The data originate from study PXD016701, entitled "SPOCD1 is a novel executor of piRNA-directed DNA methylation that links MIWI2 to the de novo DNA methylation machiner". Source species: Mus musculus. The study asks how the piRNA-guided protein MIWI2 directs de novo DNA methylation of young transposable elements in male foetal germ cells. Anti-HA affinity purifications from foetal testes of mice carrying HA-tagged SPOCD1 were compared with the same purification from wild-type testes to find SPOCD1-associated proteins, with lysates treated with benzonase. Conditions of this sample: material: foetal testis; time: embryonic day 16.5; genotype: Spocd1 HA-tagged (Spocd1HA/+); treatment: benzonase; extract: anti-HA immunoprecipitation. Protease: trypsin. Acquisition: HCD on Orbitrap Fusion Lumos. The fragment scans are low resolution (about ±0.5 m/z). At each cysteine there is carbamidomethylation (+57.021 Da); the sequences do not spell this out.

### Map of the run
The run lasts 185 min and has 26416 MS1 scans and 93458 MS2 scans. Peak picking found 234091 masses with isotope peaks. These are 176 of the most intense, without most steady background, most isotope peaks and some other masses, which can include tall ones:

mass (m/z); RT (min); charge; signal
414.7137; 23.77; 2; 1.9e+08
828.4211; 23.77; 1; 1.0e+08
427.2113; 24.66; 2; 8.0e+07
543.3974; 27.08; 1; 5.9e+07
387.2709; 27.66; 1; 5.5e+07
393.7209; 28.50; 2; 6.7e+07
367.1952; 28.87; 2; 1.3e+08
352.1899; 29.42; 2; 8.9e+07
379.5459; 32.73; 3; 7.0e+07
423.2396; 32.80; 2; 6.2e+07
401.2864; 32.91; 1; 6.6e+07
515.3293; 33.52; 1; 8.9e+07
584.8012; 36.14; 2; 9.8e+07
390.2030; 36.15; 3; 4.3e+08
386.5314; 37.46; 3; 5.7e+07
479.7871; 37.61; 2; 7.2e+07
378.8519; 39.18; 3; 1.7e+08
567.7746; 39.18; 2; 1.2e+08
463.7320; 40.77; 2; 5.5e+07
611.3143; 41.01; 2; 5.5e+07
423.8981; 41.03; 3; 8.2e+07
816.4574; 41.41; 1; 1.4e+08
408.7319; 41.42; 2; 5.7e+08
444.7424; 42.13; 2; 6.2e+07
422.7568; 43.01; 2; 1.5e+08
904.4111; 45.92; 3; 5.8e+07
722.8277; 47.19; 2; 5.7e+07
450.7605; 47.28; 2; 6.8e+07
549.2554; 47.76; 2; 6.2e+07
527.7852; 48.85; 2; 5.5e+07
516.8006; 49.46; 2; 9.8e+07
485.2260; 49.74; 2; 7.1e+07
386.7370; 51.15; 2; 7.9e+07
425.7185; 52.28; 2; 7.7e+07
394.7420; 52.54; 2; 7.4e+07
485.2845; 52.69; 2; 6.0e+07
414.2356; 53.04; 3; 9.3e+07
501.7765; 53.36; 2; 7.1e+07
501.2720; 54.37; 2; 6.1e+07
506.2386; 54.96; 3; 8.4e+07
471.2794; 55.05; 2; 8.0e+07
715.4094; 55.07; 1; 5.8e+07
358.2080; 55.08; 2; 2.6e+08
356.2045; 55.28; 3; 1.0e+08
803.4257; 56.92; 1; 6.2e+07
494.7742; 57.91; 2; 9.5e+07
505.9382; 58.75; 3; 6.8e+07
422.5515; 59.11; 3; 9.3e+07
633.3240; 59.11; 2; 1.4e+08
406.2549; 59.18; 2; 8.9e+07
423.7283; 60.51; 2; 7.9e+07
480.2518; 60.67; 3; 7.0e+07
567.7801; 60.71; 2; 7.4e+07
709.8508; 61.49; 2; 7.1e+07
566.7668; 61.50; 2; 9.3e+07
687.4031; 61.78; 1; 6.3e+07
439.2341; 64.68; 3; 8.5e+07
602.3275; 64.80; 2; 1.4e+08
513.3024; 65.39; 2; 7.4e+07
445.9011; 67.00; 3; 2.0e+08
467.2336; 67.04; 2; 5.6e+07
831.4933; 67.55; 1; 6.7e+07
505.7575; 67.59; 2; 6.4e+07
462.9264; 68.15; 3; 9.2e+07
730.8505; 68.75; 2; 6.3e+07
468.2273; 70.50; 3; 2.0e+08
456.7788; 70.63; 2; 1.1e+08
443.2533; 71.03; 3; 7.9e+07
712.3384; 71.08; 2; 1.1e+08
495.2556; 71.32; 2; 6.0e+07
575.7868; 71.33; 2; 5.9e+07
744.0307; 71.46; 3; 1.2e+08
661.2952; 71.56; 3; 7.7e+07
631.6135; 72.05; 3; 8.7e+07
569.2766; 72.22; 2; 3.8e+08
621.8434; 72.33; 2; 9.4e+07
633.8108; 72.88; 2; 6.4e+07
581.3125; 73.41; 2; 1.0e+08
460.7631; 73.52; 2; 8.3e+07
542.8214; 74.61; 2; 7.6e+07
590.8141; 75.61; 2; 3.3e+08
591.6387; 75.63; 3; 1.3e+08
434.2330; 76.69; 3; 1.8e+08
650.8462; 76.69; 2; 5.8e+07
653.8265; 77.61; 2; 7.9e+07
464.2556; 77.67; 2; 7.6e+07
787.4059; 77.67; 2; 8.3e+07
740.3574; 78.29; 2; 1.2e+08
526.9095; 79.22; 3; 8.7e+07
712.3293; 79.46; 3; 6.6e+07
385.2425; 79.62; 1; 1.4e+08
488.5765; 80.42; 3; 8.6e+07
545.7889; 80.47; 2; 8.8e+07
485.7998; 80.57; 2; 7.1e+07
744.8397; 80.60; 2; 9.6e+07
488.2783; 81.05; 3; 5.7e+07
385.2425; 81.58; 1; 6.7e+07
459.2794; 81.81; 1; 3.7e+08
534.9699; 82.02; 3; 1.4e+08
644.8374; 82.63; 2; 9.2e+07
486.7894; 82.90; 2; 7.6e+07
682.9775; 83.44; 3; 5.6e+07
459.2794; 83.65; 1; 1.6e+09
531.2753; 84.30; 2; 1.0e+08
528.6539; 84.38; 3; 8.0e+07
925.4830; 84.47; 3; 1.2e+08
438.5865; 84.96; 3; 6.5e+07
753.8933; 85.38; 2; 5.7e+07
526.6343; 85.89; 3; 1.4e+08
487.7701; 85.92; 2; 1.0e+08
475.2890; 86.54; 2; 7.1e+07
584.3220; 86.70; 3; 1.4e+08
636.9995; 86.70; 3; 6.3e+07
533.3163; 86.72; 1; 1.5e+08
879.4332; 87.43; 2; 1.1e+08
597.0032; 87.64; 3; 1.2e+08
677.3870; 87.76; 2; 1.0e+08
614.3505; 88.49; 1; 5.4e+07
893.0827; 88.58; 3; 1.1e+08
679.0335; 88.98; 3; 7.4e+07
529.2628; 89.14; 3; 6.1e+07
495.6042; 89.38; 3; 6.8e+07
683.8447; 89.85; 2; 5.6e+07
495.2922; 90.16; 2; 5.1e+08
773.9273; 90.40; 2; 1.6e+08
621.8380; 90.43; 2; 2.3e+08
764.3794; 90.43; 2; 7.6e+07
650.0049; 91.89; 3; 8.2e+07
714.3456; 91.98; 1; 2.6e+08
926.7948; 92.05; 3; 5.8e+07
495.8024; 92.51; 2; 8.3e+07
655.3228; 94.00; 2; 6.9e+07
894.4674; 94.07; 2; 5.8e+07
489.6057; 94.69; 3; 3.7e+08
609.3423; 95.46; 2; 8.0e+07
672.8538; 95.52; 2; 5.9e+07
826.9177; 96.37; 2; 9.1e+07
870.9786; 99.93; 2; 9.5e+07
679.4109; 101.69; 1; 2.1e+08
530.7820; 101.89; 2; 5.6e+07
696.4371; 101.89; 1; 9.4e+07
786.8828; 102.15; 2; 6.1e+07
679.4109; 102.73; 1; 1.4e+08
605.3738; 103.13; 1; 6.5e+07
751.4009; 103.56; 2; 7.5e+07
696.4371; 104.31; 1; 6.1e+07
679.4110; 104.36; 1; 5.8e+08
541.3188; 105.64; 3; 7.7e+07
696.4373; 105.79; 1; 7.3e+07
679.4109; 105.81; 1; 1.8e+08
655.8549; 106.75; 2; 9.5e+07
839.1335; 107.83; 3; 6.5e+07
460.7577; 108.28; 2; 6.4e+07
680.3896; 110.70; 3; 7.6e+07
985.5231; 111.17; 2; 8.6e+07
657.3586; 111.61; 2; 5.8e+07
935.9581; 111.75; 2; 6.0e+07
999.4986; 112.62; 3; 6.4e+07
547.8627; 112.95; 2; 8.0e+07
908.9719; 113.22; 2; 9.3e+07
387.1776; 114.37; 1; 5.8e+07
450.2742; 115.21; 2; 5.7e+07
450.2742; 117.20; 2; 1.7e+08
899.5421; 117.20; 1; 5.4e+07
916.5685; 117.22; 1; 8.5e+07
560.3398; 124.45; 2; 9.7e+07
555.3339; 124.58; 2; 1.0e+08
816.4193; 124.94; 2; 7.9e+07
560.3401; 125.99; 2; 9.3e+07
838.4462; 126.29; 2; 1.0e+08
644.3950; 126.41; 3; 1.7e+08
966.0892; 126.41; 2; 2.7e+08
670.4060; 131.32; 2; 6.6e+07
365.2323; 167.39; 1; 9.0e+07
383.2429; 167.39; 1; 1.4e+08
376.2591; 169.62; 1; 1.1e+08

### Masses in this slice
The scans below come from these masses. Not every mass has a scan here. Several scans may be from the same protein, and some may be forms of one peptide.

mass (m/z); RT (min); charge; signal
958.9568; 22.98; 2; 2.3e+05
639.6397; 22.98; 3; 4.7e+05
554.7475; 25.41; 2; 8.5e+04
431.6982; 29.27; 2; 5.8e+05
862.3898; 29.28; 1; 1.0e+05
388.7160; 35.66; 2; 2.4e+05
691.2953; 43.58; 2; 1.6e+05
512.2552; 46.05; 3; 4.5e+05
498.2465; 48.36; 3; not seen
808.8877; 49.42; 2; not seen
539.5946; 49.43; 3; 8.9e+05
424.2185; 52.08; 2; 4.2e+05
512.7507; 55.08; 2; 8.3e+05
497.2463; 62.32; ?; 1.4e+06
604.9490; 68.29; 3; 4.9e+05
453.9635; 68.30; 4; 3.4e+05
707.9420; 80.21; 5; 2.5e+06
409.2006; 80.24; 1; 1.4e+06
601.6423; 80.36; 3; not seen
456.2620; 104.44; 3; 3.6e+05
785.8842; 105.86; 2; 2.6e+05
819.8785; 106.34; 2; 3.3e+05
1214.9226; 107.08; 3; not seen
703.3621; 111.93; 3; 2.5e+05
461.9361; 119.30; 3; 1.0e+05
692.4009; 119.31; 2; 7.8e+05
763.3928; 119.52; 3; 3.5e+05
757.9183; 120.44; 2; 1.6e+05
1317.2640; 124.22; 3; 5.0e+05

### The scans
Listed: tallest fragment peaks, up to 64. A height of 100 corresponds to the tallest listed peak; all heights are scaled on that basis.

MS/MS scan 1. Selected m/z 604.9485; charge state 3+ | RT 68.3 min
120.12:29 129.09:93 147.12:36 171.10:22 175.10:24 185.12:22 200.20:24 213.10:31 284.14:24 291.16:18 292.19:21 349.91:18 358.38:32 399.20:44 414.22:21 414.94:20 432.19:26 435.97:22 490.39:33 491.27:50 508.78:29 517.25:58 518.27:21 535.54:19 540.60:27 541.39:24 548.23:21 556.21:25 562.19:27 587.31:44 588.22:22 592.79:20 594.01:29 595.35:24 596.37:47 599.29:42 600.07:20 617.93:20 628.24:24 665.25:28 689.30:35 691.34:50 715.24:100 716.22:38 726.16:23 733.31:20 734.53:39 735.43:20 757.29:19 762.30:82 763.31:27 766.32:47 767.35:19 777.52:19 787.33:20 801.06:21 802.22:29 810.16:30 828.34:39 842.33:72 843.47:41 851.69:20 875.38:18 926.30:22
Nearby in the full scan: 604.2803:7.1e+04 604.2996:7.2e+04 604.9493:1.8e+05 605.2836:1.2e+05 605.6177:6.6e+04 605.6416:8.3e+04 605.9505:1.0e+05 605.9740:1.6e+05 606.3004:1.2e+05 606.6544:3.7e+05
Proposed peptides: {"GDKMFFASTLSNDHSR": "very strong"}
Identified fragments: 120.12 [imm(F)]; 175.10 [y1]; 200.20 [y3++]; 284.14 [b3-NH3]; 358.38 [y6++]; 399.20 [y3]; 414.22 [b4-H2O]; 432.19 [b4]; 508.78 [y9++]; 562.19 [b5-NH3]; 599.29 [parent-H2O+++]; 617.93 [y11++]; 628.24 [y5]; 691.34 [y12++]; 715.24 [y6]; 716.22 [y6 13C]; 726.16 [b6]; 757.29 [y13++]; 828.34 [y7]

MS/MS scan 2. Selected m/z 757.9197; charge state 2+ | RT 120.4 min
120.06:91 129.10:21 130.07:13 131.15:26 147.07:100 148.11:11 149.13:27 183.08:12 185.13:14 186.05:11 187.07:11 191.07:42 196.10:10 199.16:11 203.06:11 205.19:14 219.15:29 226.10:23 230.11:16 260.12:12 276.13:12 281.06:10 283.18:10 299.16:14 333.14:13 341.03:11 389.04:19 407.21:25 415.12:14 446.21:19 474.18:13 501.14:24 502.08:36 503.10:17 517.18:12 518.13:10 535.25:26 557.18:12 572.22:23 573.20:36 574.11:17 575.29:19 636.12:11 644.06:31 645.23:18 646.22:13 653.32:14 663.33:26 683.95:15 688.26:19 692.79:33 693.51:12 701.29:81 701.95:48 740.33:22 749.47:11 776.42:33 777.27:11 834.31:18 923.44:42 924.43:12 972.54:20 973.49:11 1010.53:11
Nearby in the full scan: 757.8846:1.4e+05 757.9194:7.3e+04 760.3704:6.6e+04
Proposed peptides: {"IPQGFGNLLEGLTR": "moderate"}
Identified fragments: 120.06 [imm(F)]; 183.08 [a2]; 276.13 [y2]; 389.04 [y3]; 446.21 [y4]; 572.22 [a6]; 575.29 [y5]; 688.26 [y6]; 701.29 [y13++]; 923.44 [b9-NH3]; 924.43 [b9-NH3 13C]; 972.54 [y9]; 973.49 [y9 13C]

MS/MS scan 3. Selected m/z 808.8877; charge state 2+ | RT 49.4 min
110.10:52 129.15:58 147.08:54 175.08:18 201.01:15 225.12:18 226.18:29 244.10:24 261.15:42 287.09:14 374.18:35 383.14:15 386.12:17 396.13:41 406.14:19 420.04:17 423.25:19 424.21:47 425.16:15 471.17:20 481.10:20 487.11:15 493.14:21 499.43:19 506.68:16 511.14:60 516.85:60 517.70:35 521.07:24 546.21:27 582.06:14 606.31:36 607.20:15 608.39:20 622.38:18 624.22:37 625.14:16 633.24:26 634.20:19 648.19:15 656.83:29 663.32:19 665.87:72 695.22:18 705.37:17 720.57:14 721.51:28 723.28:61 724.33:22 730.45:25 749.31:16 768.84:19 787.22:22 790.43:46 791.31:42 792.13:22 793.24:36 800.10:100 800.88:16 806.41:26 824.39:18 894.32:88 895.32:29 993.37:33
Proposed peptides: {"TGQHSLVTCSGDLNK": "very strong"}
Identified fragments: 110.10 [imm(H)]; 147.08 [y1]; 244.10 [y2-NH3]; 261.15 [y2]; 287.09 [b3]; 374.18 [y3]; 396.13 [a4]; 406.14 [b4-H2O]; 424.21 [b4]; 425.16 [b4 13C]; 471.17 [y4-H2O]; 493.14 [b5-H2O]; 511.14 [b5]; 546.21 [y5]; 606.31 [b6-H2O]; 622.38 [b12++]; 624.22 [b6]; 625.14 [b6 13C]; 633.24 [y6]; 665.87 [y12++]; 705.37 [b7-H2O]; 723.28 [b7]; 724.33 [b7 13C]; 793.24 [y7]; 800.10 [parent-H2O++]; 806.41 [b8-H2O]; 824.39 [b8]; 894.32 [y8]; 895.32 [y8 13C]; 993.37 [y9]

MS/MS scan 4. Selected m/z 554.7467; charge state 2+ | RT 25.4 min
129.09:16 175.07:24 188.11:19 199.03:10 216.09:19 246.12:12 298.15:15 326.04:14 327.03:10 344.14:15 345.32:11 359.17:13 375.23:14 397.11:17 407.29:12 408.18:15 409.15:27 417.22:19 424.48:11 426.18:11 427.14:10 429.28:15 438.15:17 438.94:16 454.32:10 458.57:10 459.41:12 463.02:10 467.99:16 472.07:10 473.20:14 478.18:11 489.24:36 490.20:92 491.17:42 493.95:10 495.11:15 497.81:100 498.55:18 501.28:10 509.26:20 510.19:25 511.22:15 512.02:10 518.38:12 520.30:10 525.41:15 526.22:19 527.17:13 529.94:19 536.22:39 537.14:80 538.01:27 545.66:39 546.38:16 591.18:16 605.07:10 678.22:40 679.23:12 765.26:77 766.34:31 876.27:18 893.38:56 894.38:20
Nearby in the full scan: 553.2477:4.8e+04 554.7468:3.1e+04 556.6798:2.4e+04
Proposed peptides: {"NTQSSSEEAR": "very strong"}
Identified fragments: 175.07 [y1]; 188.11 [a2]; 199.03 [b2-NH3]; 216.09 [b2]; 246.12 [y2]; 326.04 [b3-H2O]; 344.14 [b3]; 375.23 [y3]; 497.81 [y9++]; 545.66 [parent-H2O++]; 591.18 [y5]; 678.22 [y6]; 679.23 [y6 13C]; 765.26 [y7]; 766.34 [y7 13C]; 893.38 [y8]; 894.38 [y8 13C]

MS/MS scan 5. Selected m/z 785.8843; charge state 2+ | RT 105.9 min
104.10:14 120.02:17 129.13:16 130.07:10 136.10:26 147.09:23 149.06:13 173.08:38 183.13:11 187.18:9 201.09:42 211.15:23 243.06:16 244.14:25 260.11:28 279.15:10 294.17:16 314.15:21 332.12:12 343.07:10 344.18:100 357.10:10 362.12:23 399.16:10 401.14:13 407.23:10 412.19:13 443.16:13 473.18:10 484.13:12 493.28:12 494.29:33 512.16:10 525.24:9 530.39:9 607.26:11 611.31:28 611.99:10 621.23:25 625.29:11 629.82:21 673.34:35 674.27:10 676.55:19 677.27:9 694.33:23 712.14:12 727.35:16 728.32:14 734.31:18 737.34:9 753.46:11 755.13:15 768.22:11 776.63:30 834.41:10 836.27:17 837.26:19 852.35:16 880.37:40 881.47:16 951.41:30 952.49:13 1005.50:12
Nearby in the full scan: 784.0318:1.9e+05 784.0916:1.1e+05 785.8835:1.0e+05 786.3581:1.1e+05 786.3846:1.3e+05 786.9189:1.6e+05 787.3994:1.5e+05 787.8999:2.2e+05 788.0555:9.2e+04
Proposed peptides: {"SLMQCAGESISLFK": "very strong"}
Identified fragments: 104.10 [imm(M)]; 120.02 [imm(F)]; 129.13 [y1-H2O]; 147.09 [y1]; 173.08 [a2]; 183.13 [b2-H2O]; 201.09 [b2]; 294.17 [y2]; 314.15 [b3-H2O]; 332.12 [b3]; 407.23 [y3]; 412.19 [y7++]; 443.16 [b4-NH3]; 494.29 [y4]; 607.26 [y5]; 673.34 [b6-H2O]; 694.33 [y6]; 776.63 [parent-H2O++]; 880.37 [y8]; 881.47 [y8 13C]; 951.41 [y9]; 952.49 [y9 13C]

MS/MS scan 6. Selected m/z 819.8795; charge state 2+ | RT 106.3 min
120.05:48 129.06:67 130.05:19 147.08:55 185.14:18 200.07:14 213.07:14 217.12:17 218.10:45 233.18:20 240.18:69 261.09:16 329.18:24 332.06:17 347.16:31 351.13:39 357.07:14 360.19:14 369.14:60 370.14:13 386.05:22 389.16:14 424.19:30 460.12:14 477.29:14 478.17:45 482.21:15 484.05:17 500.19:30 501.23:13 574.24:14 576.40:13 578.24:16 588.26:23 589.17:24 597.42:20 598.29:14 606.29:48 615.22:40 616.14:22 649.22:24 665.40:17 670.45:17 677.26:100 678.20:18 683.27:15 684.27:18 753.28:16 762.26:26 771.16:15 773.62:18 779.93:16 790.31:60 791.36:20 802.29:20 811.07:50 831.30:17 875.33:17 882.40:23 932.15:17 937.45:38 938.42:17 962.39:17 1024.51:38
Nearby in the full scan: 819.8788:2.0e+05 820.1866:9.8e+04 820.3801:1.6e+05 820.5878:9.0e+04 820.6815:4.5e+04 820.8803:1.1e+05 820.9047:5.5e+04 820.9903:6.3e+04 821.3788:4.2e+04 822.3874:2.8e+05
Proposed peptides: {"[-17.0265]-QKEMDSFLAQMEAK": "very strong"}
Identified fragments: 120.05 [imm(F)]; 129.06 [y1-H2O]; 147.08 [y1]; 200.07 [y2-H2O]; 218.10 [y2]; 240.18 [b2]; 329.18 [y3-H2O]; 347.16 [y3]; 351.13 [b3-H2O]; 369.14 [b3]; 370.14 [b3 13C]; 478.17 [y4]; 482.21 [b4-H2O]; 500.19 [b4]; 501.23 [b4 13C]; 588.26 [y5-H2O]; 606.29 [y5]; 615.22 [b5]; 677.26 [y6]; 678.20 [y6 13C]; 684.27 [b6-H2O]; 790.31 [y7]; 791.36 [y7 13C]; 811.07 [parent-H2O++]; 831.30 [b7-H2O]; 937.45 [y8]; 938.42 [y8 13C]; 962.39 [b8]; 1024.51 [y9]

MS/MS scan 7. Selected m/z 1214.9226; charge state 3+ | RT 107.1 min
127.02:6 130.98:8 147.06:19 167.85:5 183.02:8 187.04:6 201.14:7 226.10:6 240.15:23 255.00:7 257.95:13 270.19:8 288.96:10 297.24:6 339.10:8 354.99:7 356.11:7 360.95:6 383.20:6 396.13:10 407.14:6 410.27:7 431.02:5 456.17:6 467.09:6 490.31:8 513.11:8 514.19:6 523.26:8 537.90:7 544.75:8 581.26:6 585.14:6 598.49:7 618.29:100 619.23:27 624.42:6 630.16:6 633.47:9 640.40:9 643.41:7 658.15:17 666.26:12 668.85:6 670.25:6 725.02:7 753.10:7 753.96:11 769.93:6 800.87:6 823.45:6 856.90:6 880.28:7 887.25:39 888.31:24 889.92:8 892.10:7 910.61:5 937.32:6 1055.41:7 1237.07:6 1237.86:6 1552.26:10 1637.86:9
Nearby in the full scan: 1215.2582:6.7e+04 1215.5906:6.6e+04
Proposed peptides: {"ASVLGLGDGEEAAPPLRSDPEGGDSPLPAPGDPLTCK": "strong"}
Identified fragments: 130.98 [a2]; 147.06 [y1]; 240.15 [b3-H2O]; 257.95 [b3]; 288.96 [y2-H2O]; 396.13 [y7++]; 410.27 [b5-H2O]; 513.11 [a6]; 523.26 [b6-H2O]; 618.29 [y5]; 619.23 [y5 13C]; 633.47 [y12++]; 887.25 [y8]; 888.31 [y8 13C]; 1055.41 [y10]; 1237.07 [y24++]

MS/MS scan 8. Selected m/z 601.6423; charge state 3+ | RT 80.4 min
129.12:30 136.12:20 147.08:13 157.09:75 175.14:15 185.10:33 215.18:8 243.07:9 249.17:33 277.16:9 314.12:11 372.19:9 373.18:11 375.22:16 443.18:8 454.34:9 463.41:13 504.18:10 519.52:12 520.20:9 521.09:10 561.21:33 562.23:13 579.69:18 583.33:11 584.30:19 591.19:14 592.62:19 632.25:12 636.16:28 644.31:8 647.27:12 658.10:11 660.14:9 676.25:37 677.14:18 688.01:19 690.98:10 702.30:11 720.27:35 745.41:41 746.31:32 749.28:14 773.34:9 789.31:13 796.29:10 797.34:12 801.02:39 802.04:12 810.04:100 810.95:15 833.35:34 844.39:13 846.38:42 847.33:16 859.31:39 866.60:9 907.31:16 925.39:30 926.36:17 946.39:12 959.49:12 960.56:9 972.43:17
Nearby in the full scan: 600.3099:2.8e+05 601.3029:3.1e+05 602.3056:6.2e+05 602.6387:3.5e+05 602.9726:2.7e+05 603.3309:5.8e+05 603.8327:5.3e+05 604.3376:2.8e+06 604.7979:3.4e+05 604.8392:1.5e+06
Proposed peptides: {"ALEDSEKALGLDGESIR": "very strong"}
Identified fragments: 157.09 [a2 or y1-H2O]; 175.14 [y1]; 185.10 [b2]; 314.12 [b3]; 375.22 [y3]; 504.18 [y4]; 561.21 [y5]; 562.23 [y5 13C]; 579.69 [y11++]; 644.31 [y12++]; 676.25 [y6]; 677.14 [y6 13C]; 688.01 [y13++]; 745.41 [y14++]; 773.34 [b7]; 789.31 [y7]; 810.04 [y15++]; 844.39 [b8]; 846.38 [y8]; 847.33 [y8 13C]; 866.60 [y16++]; 959.49 [y9]; 960.56 [y9 13C]

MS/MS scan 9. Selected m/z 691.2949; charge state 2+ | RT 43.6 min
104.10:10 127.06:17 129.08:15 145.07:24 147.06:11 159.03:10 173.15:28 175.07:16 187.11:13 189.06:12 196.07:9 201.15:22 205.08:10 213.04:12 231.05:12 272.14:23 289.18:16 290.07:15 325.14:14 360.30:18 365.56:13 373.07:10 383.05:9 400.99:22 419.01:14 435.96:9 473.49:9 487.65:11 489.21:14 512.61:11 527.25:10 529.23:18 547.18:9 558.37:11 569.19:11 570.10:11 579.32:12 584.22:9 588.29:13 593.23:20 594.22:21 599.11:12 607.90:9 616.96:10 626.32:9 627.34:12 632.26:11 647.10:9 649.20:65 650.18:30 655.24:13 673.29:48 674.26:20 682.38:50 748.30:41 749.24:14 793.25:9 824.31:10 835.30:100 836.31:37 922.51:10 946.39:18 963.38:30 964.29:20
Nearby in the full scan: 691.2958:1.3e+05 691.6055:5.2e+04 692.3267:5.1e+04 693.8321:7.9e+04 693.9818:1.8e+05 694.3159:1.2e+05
Proposed peptides: {"MGTEQSVCEANR": "very strong"}
Identified fragments: 175.07 [y1]; 189.06 [b2]; 272.14 [b3-H2O or y2-NH3]; 289.18 [y2]; 290.07 [b3]; 360.30 [y3]; 419.01 [b4]; 489.21 [y4]; 529.23 [b5-H2O]; 547.18 [b5]; 649.20 [y5]; 650.18 [y5 13C]; 682.38 [parent-H2O++]; 748.30 [y6]; 749.24 [y6 13C]; 835.30 [y7]; 836.31 [y7 13C]; 946.39 [y8-NH3]; 963.38 [y8]; 964.29 [y8 13C]

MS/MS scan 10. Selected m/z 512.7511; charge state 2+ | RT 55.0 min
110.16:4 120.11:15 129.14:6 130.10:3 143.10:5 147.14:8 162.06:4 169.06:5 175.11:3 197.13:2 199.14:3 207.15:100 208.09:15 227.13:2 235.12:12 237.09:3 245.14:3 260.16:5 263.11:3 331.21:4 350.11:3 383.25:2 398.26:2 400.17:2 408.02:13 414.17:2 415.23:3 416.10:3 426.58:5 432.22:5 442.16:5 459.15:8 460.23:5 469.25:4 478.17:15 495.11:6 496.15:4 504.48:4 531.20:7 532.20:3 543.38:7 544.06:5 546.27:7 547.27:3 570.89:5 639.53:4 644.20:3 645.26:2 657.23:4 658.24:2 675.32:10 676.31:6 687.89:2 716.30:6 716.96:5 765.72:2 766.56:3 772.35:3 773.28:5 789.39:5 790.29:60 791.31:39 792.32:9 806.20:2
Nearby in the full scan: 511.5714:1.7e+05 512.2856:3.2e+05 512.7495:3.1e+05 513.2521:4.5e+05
Proposed peptides: {"SFDENTAIK": "very strong"}
Identified fragments: 120.11 [imm(F)]; 147.14 [y1]; 207.15 [a2]; 235.12 [b2]; 260.16 [y2]; 331.21 [y3]; 350.11 [b3]; 415.23 [y4-NH3]; 432.22 [y4]; 546.27 [y5]; 547.27 [y5 13C]; 675.32 [y6]; 772.35 [y7-H2O]; 790.29 [y7]; 791.31 [y7 13C]

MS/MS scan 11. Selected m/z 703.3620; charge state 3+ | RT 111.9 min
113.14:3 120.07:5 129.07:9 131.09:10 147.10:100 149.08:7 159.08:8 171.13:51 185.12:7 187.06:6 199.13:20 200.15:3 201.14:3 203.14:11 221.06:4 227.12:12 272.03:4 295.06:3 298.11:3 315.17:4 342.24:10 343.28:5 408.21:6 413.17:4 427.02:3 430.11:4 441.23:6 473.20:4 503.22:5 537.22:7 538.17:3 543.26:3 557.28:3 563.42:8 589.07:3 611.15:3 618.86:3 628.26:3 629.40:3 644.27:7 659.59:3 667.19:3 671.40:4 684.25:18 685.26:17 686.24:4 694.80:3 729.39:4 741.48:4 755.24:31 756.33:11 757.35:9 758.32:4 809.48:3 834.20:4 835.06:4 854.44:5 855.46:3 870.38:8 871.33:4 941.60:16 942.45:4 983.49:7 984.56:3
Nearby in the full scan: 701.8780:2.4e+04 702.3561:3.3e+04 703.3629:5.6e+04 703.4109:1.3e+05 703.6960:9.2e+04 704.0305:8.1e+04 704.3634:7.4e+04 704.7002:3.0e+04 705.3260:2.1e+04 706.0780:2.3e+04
Proposed peptides: {"ILDVWKDIPSSVAFECTK": "very strong"}
Identified fragments: 120.07 [imm(F)]; 129.07 [y1-H2O]; 147.10 [y1]; 159.08 [imm(W)]; 199.13 [a2]; 227.12 [b2]; 342.24 [b3]; 408.21 [y3]; 441.23 [b4]; 537.22 [y4]; 538.17 [y4 13C]; 563.42 [y10++]; 667.19 [y5-NH3]; 684.25 [y5]; 741.48 [y13++]; 755.24 [y6]; 756.33 [y6 13C]; 854.44 [y7]; 855.46 [y7 13C]; 870.38 [b7]; 871.33 [b7 13C]; 941.60 [y16++]; 983.49 [b8]; 984.56 [b8 13C]

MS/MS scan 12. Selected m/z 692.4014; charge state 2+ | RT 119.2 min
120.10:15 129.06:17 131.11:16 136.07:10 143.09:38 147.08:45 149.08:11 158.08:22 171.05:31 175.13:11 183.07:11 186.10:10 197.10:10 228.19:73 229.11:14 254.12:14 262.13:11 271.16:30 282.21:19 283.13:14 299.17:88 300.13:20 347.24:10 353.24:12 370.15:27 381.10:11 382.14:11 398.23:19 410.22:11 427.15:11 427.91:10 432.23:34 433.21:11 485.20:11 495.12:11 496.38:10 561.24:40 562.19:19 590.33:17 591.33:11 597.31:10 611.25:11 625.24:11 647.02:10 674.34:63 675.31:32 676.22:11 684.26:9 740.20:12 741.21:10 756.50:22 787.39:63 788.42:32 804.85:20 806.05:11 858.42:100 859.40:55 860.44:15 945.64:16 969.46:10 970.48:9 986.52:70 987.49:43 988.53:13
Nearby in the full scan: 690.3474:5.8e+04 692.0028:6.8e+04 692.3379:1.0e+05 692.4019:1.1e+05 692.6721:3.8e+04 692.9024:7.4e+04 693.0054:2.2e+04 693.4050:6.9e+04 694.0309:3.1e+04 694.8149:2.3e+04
Proposed peptides: {"AVGAVQALIEGLSR": "very strong"}
Identified fragments: 143.09 [a2]; 158.08 [y1-NH3]; 171.05 [b2]; 175.13 [y1]; 228.19 [b3]; 262.13 [y2]; 271.16 [a4]; 299.17 [b4]; 370.15 [a5]; 398.23 [b5]; 432.23 [y4]; 433.21 [y4 13C]; 561.24 [y5]; 562.19 [y5 13C]; 597.31 [b7]; 674.34 [y6]; 675.31 [y6 13C]; 787.39 [y7]; 788.42 [y7 13C]; 858.42 [y8]; 859.40 [y8 13C]; 969.46 [y9-NH3]; 986.52 [y9]; 987.49 [y9 13C]

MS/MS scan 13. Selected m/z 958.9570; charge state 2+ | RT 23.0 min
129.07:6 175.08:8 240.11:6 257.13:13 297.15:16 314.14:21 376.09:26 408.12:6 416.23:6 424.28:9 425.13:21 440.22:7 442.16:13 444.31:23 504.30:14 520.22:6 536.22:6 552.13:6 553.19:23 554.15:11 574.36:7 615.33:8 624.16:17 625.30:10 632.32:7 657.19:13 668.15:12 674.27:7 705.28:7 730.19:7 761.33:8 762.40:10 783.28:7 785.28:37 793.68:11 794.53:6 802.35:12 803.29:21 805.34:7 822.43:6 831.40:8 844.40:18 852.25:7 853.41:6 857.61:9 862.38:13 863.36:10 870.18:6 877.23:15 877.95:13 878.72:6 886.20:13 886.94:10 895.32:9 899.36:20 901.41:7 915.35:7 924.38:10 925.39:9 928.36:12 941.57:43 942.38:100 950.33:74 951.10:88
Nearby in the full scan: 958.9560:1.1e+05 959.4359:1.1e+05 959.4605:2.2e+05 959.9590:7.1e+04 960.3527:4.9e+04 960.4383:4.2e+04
Proposed peptides: {"QGQQQAGGDGKTEQKGGDK": "very strong"}
Identified fragments: 129.07 [y1-H2O]; 297.15 [b3-NH3]; 314.14 [b3]; 376.09 [y4]; 425.13 [b4-NH3]; 442.16 [b4]; 504.30 [y5]; 552.13 [b5-H2O]; 553.19 [b5-NH3]; 554.15 [b5-NH3 13C]; 615.33 [y6-NH3]; 624.16 [b6-NH3]; 632.32 [y6]; 674.27 [y14++]; 761.33 [y7]; 802.35 [y16++]; 844.40 [y8-H2O]; 852.25 [b9-H2O]; 862.38 [y8]; 899.36 [a10]; 950.33 [parent-H2O++]

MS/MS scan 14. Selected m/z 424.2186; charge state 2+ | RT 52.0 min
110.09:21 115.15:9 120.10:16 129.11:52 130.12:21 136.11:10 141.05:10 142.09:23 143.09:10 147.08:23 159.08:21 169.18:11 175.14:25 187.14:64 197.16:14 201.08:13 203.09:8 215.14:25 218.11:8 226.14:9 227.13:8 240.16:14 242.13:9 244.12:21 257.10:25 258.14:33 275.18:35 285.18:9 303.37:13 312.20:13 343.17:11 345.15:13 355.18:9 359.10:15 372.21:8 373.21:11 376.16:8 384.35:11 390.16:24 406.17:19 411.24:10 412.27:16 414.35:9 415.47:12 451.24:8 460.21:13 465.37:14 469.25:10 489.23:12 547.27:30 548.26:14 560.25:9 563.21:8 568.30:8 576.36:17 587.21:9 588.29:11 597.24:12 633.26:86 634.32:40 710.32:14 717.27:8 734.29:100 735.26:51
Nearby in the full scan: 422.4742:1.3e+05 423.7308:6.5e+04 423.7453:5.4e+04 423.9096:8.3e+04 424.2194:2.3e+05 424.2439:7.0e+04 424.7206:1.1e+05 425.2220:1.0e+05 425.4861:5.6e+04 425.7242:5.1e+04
Proposed peptides: {"ITGWDQK": "very strong"}
Identified fragments: 129.11 [y1-H2O]; 147.08 [y1]; 159.08 [imm(W)]; 187.14 [a2]; 197.16 [b2-H2O]; 215.14 [b2]; 244.12 [a3]; 257.10 [y2-H2O]; 258.14 [y2-NH3]; 275.18 [y2]; 372.21 [y3-H2O]; 390.16 [y3]; 415.47 [parent-H2O++]; 576.36 [y4]; 633.26 [y5]; 634.32 [y5 13C]; 717.27 [y6-NH3]; 734.29 [y6]; 735.26 [y6 13C]

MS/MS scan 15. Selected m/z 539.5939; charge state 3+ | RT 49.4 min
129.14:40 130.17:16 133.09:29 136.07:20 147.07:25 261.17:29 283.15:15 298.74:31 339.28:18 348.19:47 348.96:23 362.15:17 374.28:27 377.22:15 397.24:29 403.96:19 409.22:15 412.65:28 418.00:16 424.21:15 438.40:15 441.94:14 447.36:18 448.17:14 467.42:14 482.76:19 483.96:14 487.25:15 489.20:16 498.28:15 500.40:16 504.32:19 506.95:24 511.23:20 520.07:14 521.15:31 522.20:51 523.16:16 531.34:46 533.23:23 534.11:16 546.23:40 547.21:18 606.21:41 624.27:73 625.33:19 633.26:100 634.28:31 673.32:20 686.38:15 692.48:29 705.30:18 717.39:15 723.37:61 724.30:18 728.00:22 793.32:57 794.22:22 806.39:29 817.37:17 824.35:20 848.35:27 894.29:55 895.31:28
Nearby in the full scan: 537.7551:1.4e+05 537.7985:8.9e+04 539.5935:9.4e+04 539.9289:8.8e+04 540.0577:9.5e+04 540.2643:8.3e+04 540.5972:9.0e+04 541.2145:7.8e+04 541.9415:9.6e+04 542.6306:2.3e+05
Same neutral mass as scan 3, at another charge and at about the same time. The peaks in common include that scan's b8, y1, y2, y3, y5, y6, y7 and y8.
Proposed peptides: {"TGQHSLVTCSGDLNK": "very strong"}
Identified fragments: 129.14 [y1-H2O]; 147.07 [y1]; 261.17 [y2]; 362.15 [b7++]; 374.28 [y3]; 397.24 [y7++]; 412.65 [b8++]; 424.21 [b4]; 489.20 [y4]; 511.23 [b5]; 546.23 [y5]; 547.21 [y5 13C]; 624.27 [b6]; 625.33 [b6 13C]; 633.26 [y6]; 634.28 [y6 13C]; 705.30 [b7-H2O]; 723.37 [b7]; 724.30 [b7 13C]; 793.32 [y7]; 794.22 [y7 13C]; 806.39 [b8-H2O]; 824.35 [b8]; 894.29 [y8]; 895.31 [y8 13C]

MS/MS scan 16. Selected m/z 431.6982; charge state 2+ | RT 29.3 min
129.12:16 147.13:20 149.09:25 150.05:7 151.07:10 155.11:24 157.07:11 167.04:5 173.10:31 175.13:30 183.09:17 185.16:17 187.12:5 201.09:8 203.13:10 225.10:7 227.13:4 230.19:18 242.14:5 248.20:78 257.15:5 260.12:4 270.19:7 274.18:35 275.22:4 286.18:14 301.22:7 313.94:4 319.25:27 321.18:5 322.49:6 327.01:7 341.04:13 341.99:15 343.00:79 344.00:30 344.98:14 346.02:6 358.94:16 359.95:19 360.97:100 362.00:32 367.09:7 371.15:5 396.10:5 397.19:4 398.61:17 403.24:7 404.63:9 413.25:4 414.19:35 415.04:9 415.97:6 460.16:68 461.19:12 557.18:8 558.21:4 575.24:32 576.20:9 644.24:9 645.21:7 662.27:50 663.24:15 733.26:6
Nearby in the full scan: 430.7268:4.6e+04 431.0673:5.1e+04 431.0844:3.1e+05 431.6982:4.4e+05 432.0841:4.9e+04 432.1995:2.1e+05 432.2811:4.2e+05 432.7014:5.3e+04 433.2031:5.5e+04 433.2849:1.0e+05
Proposed peptides: {"EASDGEVR": "very strong"}
Identified fragments: 157.07 [y1-H2O]; 173.10 [a2]; 175.13 [y1]; 183.09 [b2-H2O]; 201.09 [b2]; 257.15 [y2-NH3]; 260.12 [a3]; 270.19 [b3-H2O]; 274.18 [y2]; 403.24 [y3]; 460.16 [y4 or b5]; 557.18 [y5-H2O]; 575.24 [y5]; 576.20 [y5 13C]; 644.24 [y6-H2O]; 662.27 [y6]; 663.24 [y6 13C]; 733.26 [y7]

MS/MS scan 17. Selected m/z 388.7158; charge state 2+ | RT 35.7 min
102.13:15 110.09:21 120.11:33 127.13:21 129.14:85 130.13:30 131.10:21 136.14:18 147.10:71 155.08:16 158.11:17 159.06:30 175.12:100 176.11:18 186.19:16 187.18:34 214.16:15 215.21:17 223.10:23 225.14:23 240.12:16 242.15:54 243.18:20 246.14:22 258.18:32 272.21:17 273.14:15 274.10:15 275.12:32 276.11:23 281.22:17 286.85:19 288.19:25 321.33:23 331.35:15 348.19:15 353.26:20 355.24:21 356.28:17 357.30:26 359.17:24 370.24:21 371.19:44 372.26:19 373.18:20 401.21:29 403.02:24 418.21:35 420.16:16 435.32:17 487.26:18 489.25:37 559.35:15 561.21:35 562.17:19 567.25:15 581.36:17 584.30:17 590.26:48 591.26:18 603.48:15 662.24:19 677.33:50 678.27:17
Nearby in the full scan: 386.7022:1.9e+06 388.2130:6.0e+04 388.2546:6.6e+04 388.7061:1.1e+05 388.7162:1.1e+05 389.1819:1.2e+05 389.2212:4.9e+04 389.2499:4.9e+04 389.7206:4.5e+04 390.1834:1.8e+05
Proposed peptides: {"VSTASVGR": "strong"}
Identified fragments: 158.11 [y1-NH3]; 159.06 [a2]; 175.12 [y1]; 187.18 [b2]; 288.19 [b3]; 359.17 [b4]; 401.21 [y4-NH3]; 418.21 [y4]; 489.25 [y5]; 584.30 [b7-H2O]; 590.26 [y6]; 591.26 [y6 13C]; 677.33 [y7]; 678.27 [y7 13C]

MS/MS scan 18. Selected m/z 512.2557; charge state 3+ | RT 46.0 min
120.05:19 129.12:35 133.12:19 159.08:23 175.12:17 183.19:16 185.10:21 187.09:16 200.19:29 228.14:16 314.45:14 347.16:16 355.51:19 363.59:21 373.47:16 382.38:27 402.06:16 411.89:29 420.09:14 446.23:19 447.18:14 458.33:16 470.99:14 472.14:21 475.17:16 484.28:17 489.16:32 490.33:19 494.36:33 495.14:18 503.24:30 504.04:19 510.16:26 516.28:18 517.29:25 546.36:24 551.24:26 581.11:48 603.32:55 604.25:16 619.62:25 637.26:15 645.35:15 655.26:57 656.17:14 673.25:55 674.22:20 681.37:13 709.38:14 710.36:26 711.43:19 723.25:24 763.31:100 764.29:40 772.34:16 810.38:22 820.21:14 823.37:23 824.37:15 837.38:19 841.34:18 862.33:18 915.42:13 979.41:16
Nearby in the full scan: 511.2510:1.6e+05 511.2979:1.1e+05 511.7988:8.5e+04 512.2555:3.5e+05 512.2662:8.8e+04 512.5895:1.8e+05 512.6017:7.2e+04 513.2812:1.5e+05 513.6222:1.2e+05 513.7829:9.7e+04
Proposed peptides: {"GTKDSPSVCSNLAAK": "very strong"}
Identified fragments: 129.12 [y1-H2O]; 159.08 [b2]; 382.38 [y7++]; 402.06 [b4]; 472.14 [b5-NH3]; 475.17 [y9++]; 489.16 [b5]; 510.16 [b10++]; 516.28 [y5]; 603.32 [y6]; 604.25 [y6 13C]; 655.26 [b7-H2O]; 656.17 [b7-H2O 13C]; 673.25 [b7]; 674.22 [b7 13C]; 763.31 [y7]; 764.29 [y7 13C]; 772.34 [b8]; 862.33 [y8]

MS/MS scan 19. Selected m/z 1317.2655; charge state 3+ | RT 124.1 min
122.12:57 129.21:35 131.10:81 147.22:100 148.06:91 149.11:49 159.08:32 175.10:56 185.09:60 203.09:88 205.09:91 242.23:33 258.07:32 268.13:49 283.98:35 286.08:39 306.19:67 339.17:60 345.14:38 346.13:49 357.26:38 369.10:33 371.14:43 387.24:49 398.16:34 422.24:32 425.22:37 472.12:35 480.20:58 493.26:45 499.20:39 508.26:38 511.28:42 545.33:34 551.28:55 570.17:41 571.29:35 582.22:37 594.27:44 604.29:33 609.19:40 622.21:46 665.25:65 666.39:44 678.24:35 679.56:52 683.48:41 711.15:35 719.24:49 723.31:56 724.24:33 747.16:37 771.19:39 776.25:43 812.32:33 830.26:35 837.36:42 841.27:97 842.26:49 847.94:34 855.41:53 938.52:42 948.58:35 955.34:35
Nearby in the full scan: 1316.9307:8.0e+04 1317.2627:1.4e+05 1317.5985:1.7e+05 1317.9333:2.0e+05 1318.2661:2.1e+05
Proposed peptides: {"DDDFGKYNFLLQEDGDTTGATPDAPVAATATAATTTTGE picked at isotope +1": "strong"}
Identified fragments: 148.06 [y1]; 203.09 [a2]; 205.09 [y2]; 306.19 [y3]; 346.13 [b3]; 493.26 [b4]; 508.26 [y5]; 609.19 [y6]; 678.24 [b6]; 841.27 [b7]; 842.26 [b7 13C]; 955.34 [b8]

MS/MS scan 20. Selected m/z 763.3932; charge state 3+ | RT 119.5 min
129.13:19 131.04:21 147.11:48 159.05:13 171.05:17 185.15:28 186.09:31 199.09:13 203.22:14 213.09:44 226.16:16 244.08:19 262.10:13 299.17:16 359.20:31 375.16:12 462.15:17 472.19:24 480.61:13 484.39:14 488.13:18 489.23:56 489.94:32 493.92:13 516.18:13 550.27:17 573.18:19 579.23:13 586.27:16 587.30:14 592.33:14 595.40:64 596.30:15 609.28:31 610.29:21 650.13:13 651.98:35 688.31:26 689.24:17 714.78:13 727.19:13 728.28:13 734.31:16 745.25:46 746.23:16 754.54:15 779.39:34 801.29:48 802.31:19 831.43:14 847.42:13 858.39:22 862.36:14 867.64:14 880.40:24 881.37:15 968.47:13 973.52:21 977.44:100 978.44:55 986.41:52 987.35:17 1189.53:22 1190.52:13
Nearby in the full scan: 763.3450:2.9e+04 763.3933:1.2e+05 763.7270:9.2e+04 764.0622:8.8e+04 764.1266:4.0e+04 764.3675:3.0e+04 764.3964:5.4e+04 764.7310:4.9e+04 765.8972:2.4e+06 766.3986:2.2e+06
Proposed peptides: {"DKEVTDLGQLPDPTGIFSLDK": "very strong"}
Identified fragments: 147.11 [y1]; 226.16 [b2-H2O]; 244.08 [b2]; 262.10 [y2]; 375.16 [y3]; 462.15 [y4]; 472.19 [b4]; 489.23 [y9++]; 493.92 [b9++]; 550.27 [b10++]; 573.18 [b5]; 586.27 [y11-H2O++]; 595.40 [y11++]; 609.28 [y5]; 651.98 [y12++]; 688.31 [b6]; 779.39 [y7]; 801.29 [b7 or y15++]; 831.43 [b16-H2O++]; 858.39 [b8 or y16++]; 880.40 [y8]; 881.37 [y8 13C]; 968.47 [b9-H2O]; 977.44 [y9]; 978.44 [y9 13C]; 986.41 [b9]; 987.35 [b9 13C]; 1189.53 [y11]; 1190.52 [y11 13C]

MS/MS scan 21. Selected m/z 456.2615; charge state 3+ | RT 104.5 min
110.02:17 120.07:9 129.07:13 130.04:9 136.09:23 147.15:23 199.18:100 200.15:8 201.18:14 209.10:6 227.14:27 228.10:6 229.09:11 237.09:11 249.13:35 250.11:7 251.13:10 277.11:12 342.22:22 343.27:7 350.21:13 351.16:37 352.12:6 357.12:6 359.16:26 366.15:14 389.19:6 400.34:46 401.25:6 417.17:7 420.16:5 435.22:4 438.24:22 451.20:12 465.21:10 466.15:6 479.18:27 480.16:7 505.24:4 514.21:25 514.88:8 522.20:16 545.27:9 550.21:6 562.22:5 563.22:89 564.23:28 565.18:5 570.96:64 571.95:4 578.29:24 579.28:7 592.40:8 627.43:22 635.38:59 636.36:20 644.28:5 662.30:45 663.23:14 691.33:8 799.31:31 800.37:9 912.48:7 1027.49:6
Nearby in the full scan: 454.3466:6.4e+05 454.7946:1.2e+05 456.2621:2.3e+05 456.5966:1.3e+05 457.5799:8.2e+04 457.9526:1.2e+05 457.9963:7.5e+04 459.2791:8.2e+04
Proposed peptides: {"LLIDIHVPDGFK": "very strong"}
Identified fragments: 110.02 [imm(H)]; 120.07 [imm(F)]; 129.07 [y1-H2O]; 147.15 [y1]; 199.18 [a2]; 209.10 [b2-H2O]; 227.14 [b2]; 277.11 [y2-NH3]; 351.16 [y3]; 352.12 [y3 13C]; 400.34 [y7++]; 451.20 [b8++]; 505.24 [y9-H2O++]; 514.21 [y9++]; 545.27 [y5-H2O]; 563.22 [y5]; 564.23 [y5 13C]; 570.96 [y10++]; 627.43 [y11++]; 644.28 [y6-H2O]; 662.30 [y6]; 663.23 [y6 13C]; 799.31 [y7]; 800.37 [y7 13C]; 912.48 [y8]; 1027.49 [y9]

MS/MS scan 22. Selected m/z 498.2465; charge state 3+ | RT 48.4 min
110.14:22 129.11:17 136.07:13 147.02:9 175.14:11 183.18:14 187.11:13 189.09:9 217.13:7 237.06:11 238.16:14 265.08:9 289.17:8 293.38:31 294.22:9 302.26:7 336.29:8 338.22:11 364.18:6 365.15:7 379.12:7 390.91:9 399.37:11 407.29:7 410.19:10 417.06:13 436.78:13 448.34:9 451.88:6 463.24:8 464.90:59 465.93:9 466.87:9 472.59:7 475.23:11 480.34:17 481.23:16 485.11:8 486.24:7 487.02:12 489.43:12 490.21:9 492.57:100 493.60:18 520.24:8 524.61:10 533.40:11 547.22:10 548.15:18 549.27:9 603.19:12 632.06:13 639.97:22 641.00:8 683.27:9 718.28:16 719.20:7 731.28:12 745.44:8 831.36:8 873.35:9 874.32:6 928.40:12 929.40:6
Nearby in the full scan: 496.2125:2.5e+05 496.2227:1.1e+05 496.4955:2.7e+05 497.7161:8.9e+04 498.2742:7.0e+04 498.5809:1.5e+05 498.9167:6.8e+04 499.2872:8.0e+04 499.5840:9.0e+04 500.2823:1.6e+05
Proposed peptides: {"QGLEHPLDQHYR": "very strong"}
Identified fragments: 110.14 [imm(H)]; 136.07 [imm(Y)]; 175.14 [y1]; 238.16 [y3++]; 302.26 [y4++]; 338.22 [y2]; 379.12 [b7-H2O++]; 407.29 [y6-H2O++]; 410.19 [b4-H2O]; 436.78 [b8-H2O++ or y10+++]; 464.90 [y7++]; 475.23 [y3]; 492.57 [parent-H2O+++]; 533.40 [y8++]; 547.22 [b5-H2O]; 548.15 [b5-NH3]; 549.27 [b5-NH3 13C]; 603.19 [y4]; 683.27 [y11++]; 718.28 [y5]; 719.20 [y5 13C]; 831.36 [y6]; 928.40 [y7]; 929.40 [y7 13C]

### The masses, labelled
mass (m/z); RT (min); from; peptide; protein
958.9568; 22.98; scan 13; QGQQQAGGDGKTEQKGGDK; Hnrnpu
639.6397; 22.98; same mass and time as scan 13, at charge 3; QGQQQAGGDGKTEQKGGDK; Hnrnpu
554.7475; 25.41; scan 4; NTQSSSEEAR; Nbas
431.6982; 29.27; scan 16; EASDGEVR; Dnajc9
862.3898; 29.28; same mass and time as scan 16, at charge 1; EASDGEVR; Dnajc9
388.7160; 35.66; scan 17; VSTASVGR; -
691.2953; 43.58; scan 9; MGTEQSVCEANR; Atm
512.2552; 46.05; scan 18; GTKDSPSVCSNLAAK; Zc3h7b
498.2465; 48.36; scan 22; QGLEHPLDQHYR; Parp2
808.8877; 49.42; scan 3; TGQHSLVTCSGDLNK; Parp2
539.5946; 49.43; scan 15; TGQHSLVTCSGDLNK; Parp2
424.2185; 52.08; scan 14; ITGWDQK; Nrk
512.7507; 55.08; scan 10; SFDENTAIK; Nrk
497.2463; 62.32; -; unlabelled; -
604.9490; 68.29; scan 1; GDKMFFASTLSNDHSR; Nrk
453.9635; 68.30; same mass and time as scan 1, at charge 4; GDKMFFASTLSNDHSR; Nrk
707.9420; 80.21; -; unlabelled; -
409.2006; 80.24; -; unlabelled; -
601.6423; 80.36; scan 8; ALEDSEKALGLDGESIR; Zc3h7b
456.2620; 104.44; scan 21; LLIDIHVPDGFK; Nrk
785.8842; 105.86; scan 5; SLMQCAGESISLFK; Atm
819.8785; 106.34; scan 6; [-17.0265]-QKEMDSFLAQMEAK; Dnajc9
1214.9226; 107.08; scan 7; ASVLGLGDGEEAAPPLRSDPEGGDSPLPAPGDPLTCK; Znf687
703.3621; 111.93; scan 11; ILDVWKDIPSSVAFECTK; Nrk
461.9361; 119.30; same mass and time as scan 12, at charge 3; AVGAVQALIEGLSR; Nrk
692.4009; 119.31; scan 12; AVGAVQALIEGLSR; Nrk
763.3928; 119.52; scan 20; DKEVTDLGQLPDPTGIFSLDK; Nrk
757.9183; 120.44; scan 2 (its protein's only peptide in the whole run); IPQGFGNLLEGLTR (uncertain); Spa17, if the peptide is right (rests on one peptide)
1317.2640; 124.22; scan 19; DDDFGKYNFLLQEDGDTTGATPDAPVAATATAATTTTGE picked at isotope +1; Zc3h7b

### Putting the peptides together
- Scans 1, 10, 11, 12, 14, 20 and 21: 7 peptides of Nik-related protein kinase (Nrk, Q9R0G8). These scans cover residues 9-29, 623-636, 860-871, 1274-1282, 1366-1383, 1385-1391 and 1422-1437 of its 1455 residues.
- Scans 3, 15 and 22: 2 peptides of Poly [ADP-ribose] polymerase 2 (Parp2, O88554). These scans cover residues 137-151 and 328-339 of its 559 residues.
- Scans 5 and 9: 2 peptides of Serine-protein kinase ATM (Atm, Q62388). These scans cover residues 556-567 and 750-763 of its 3066 residues.
- Scans 6 and 16: 2 peptides of DnaJ homolog subfamily C member 9 (Dnajc9, Q91WN1). These scans cover residues 25-32 and 228-241 of its 259 residues.
- Scans 8, 18 and 19: 3 peptides of Zinc finger CCCH type containing 7B (Zc3h7b, F8VPP8). These scans cover residues 101-117, 569-583 and 944-982 of its 982 residues.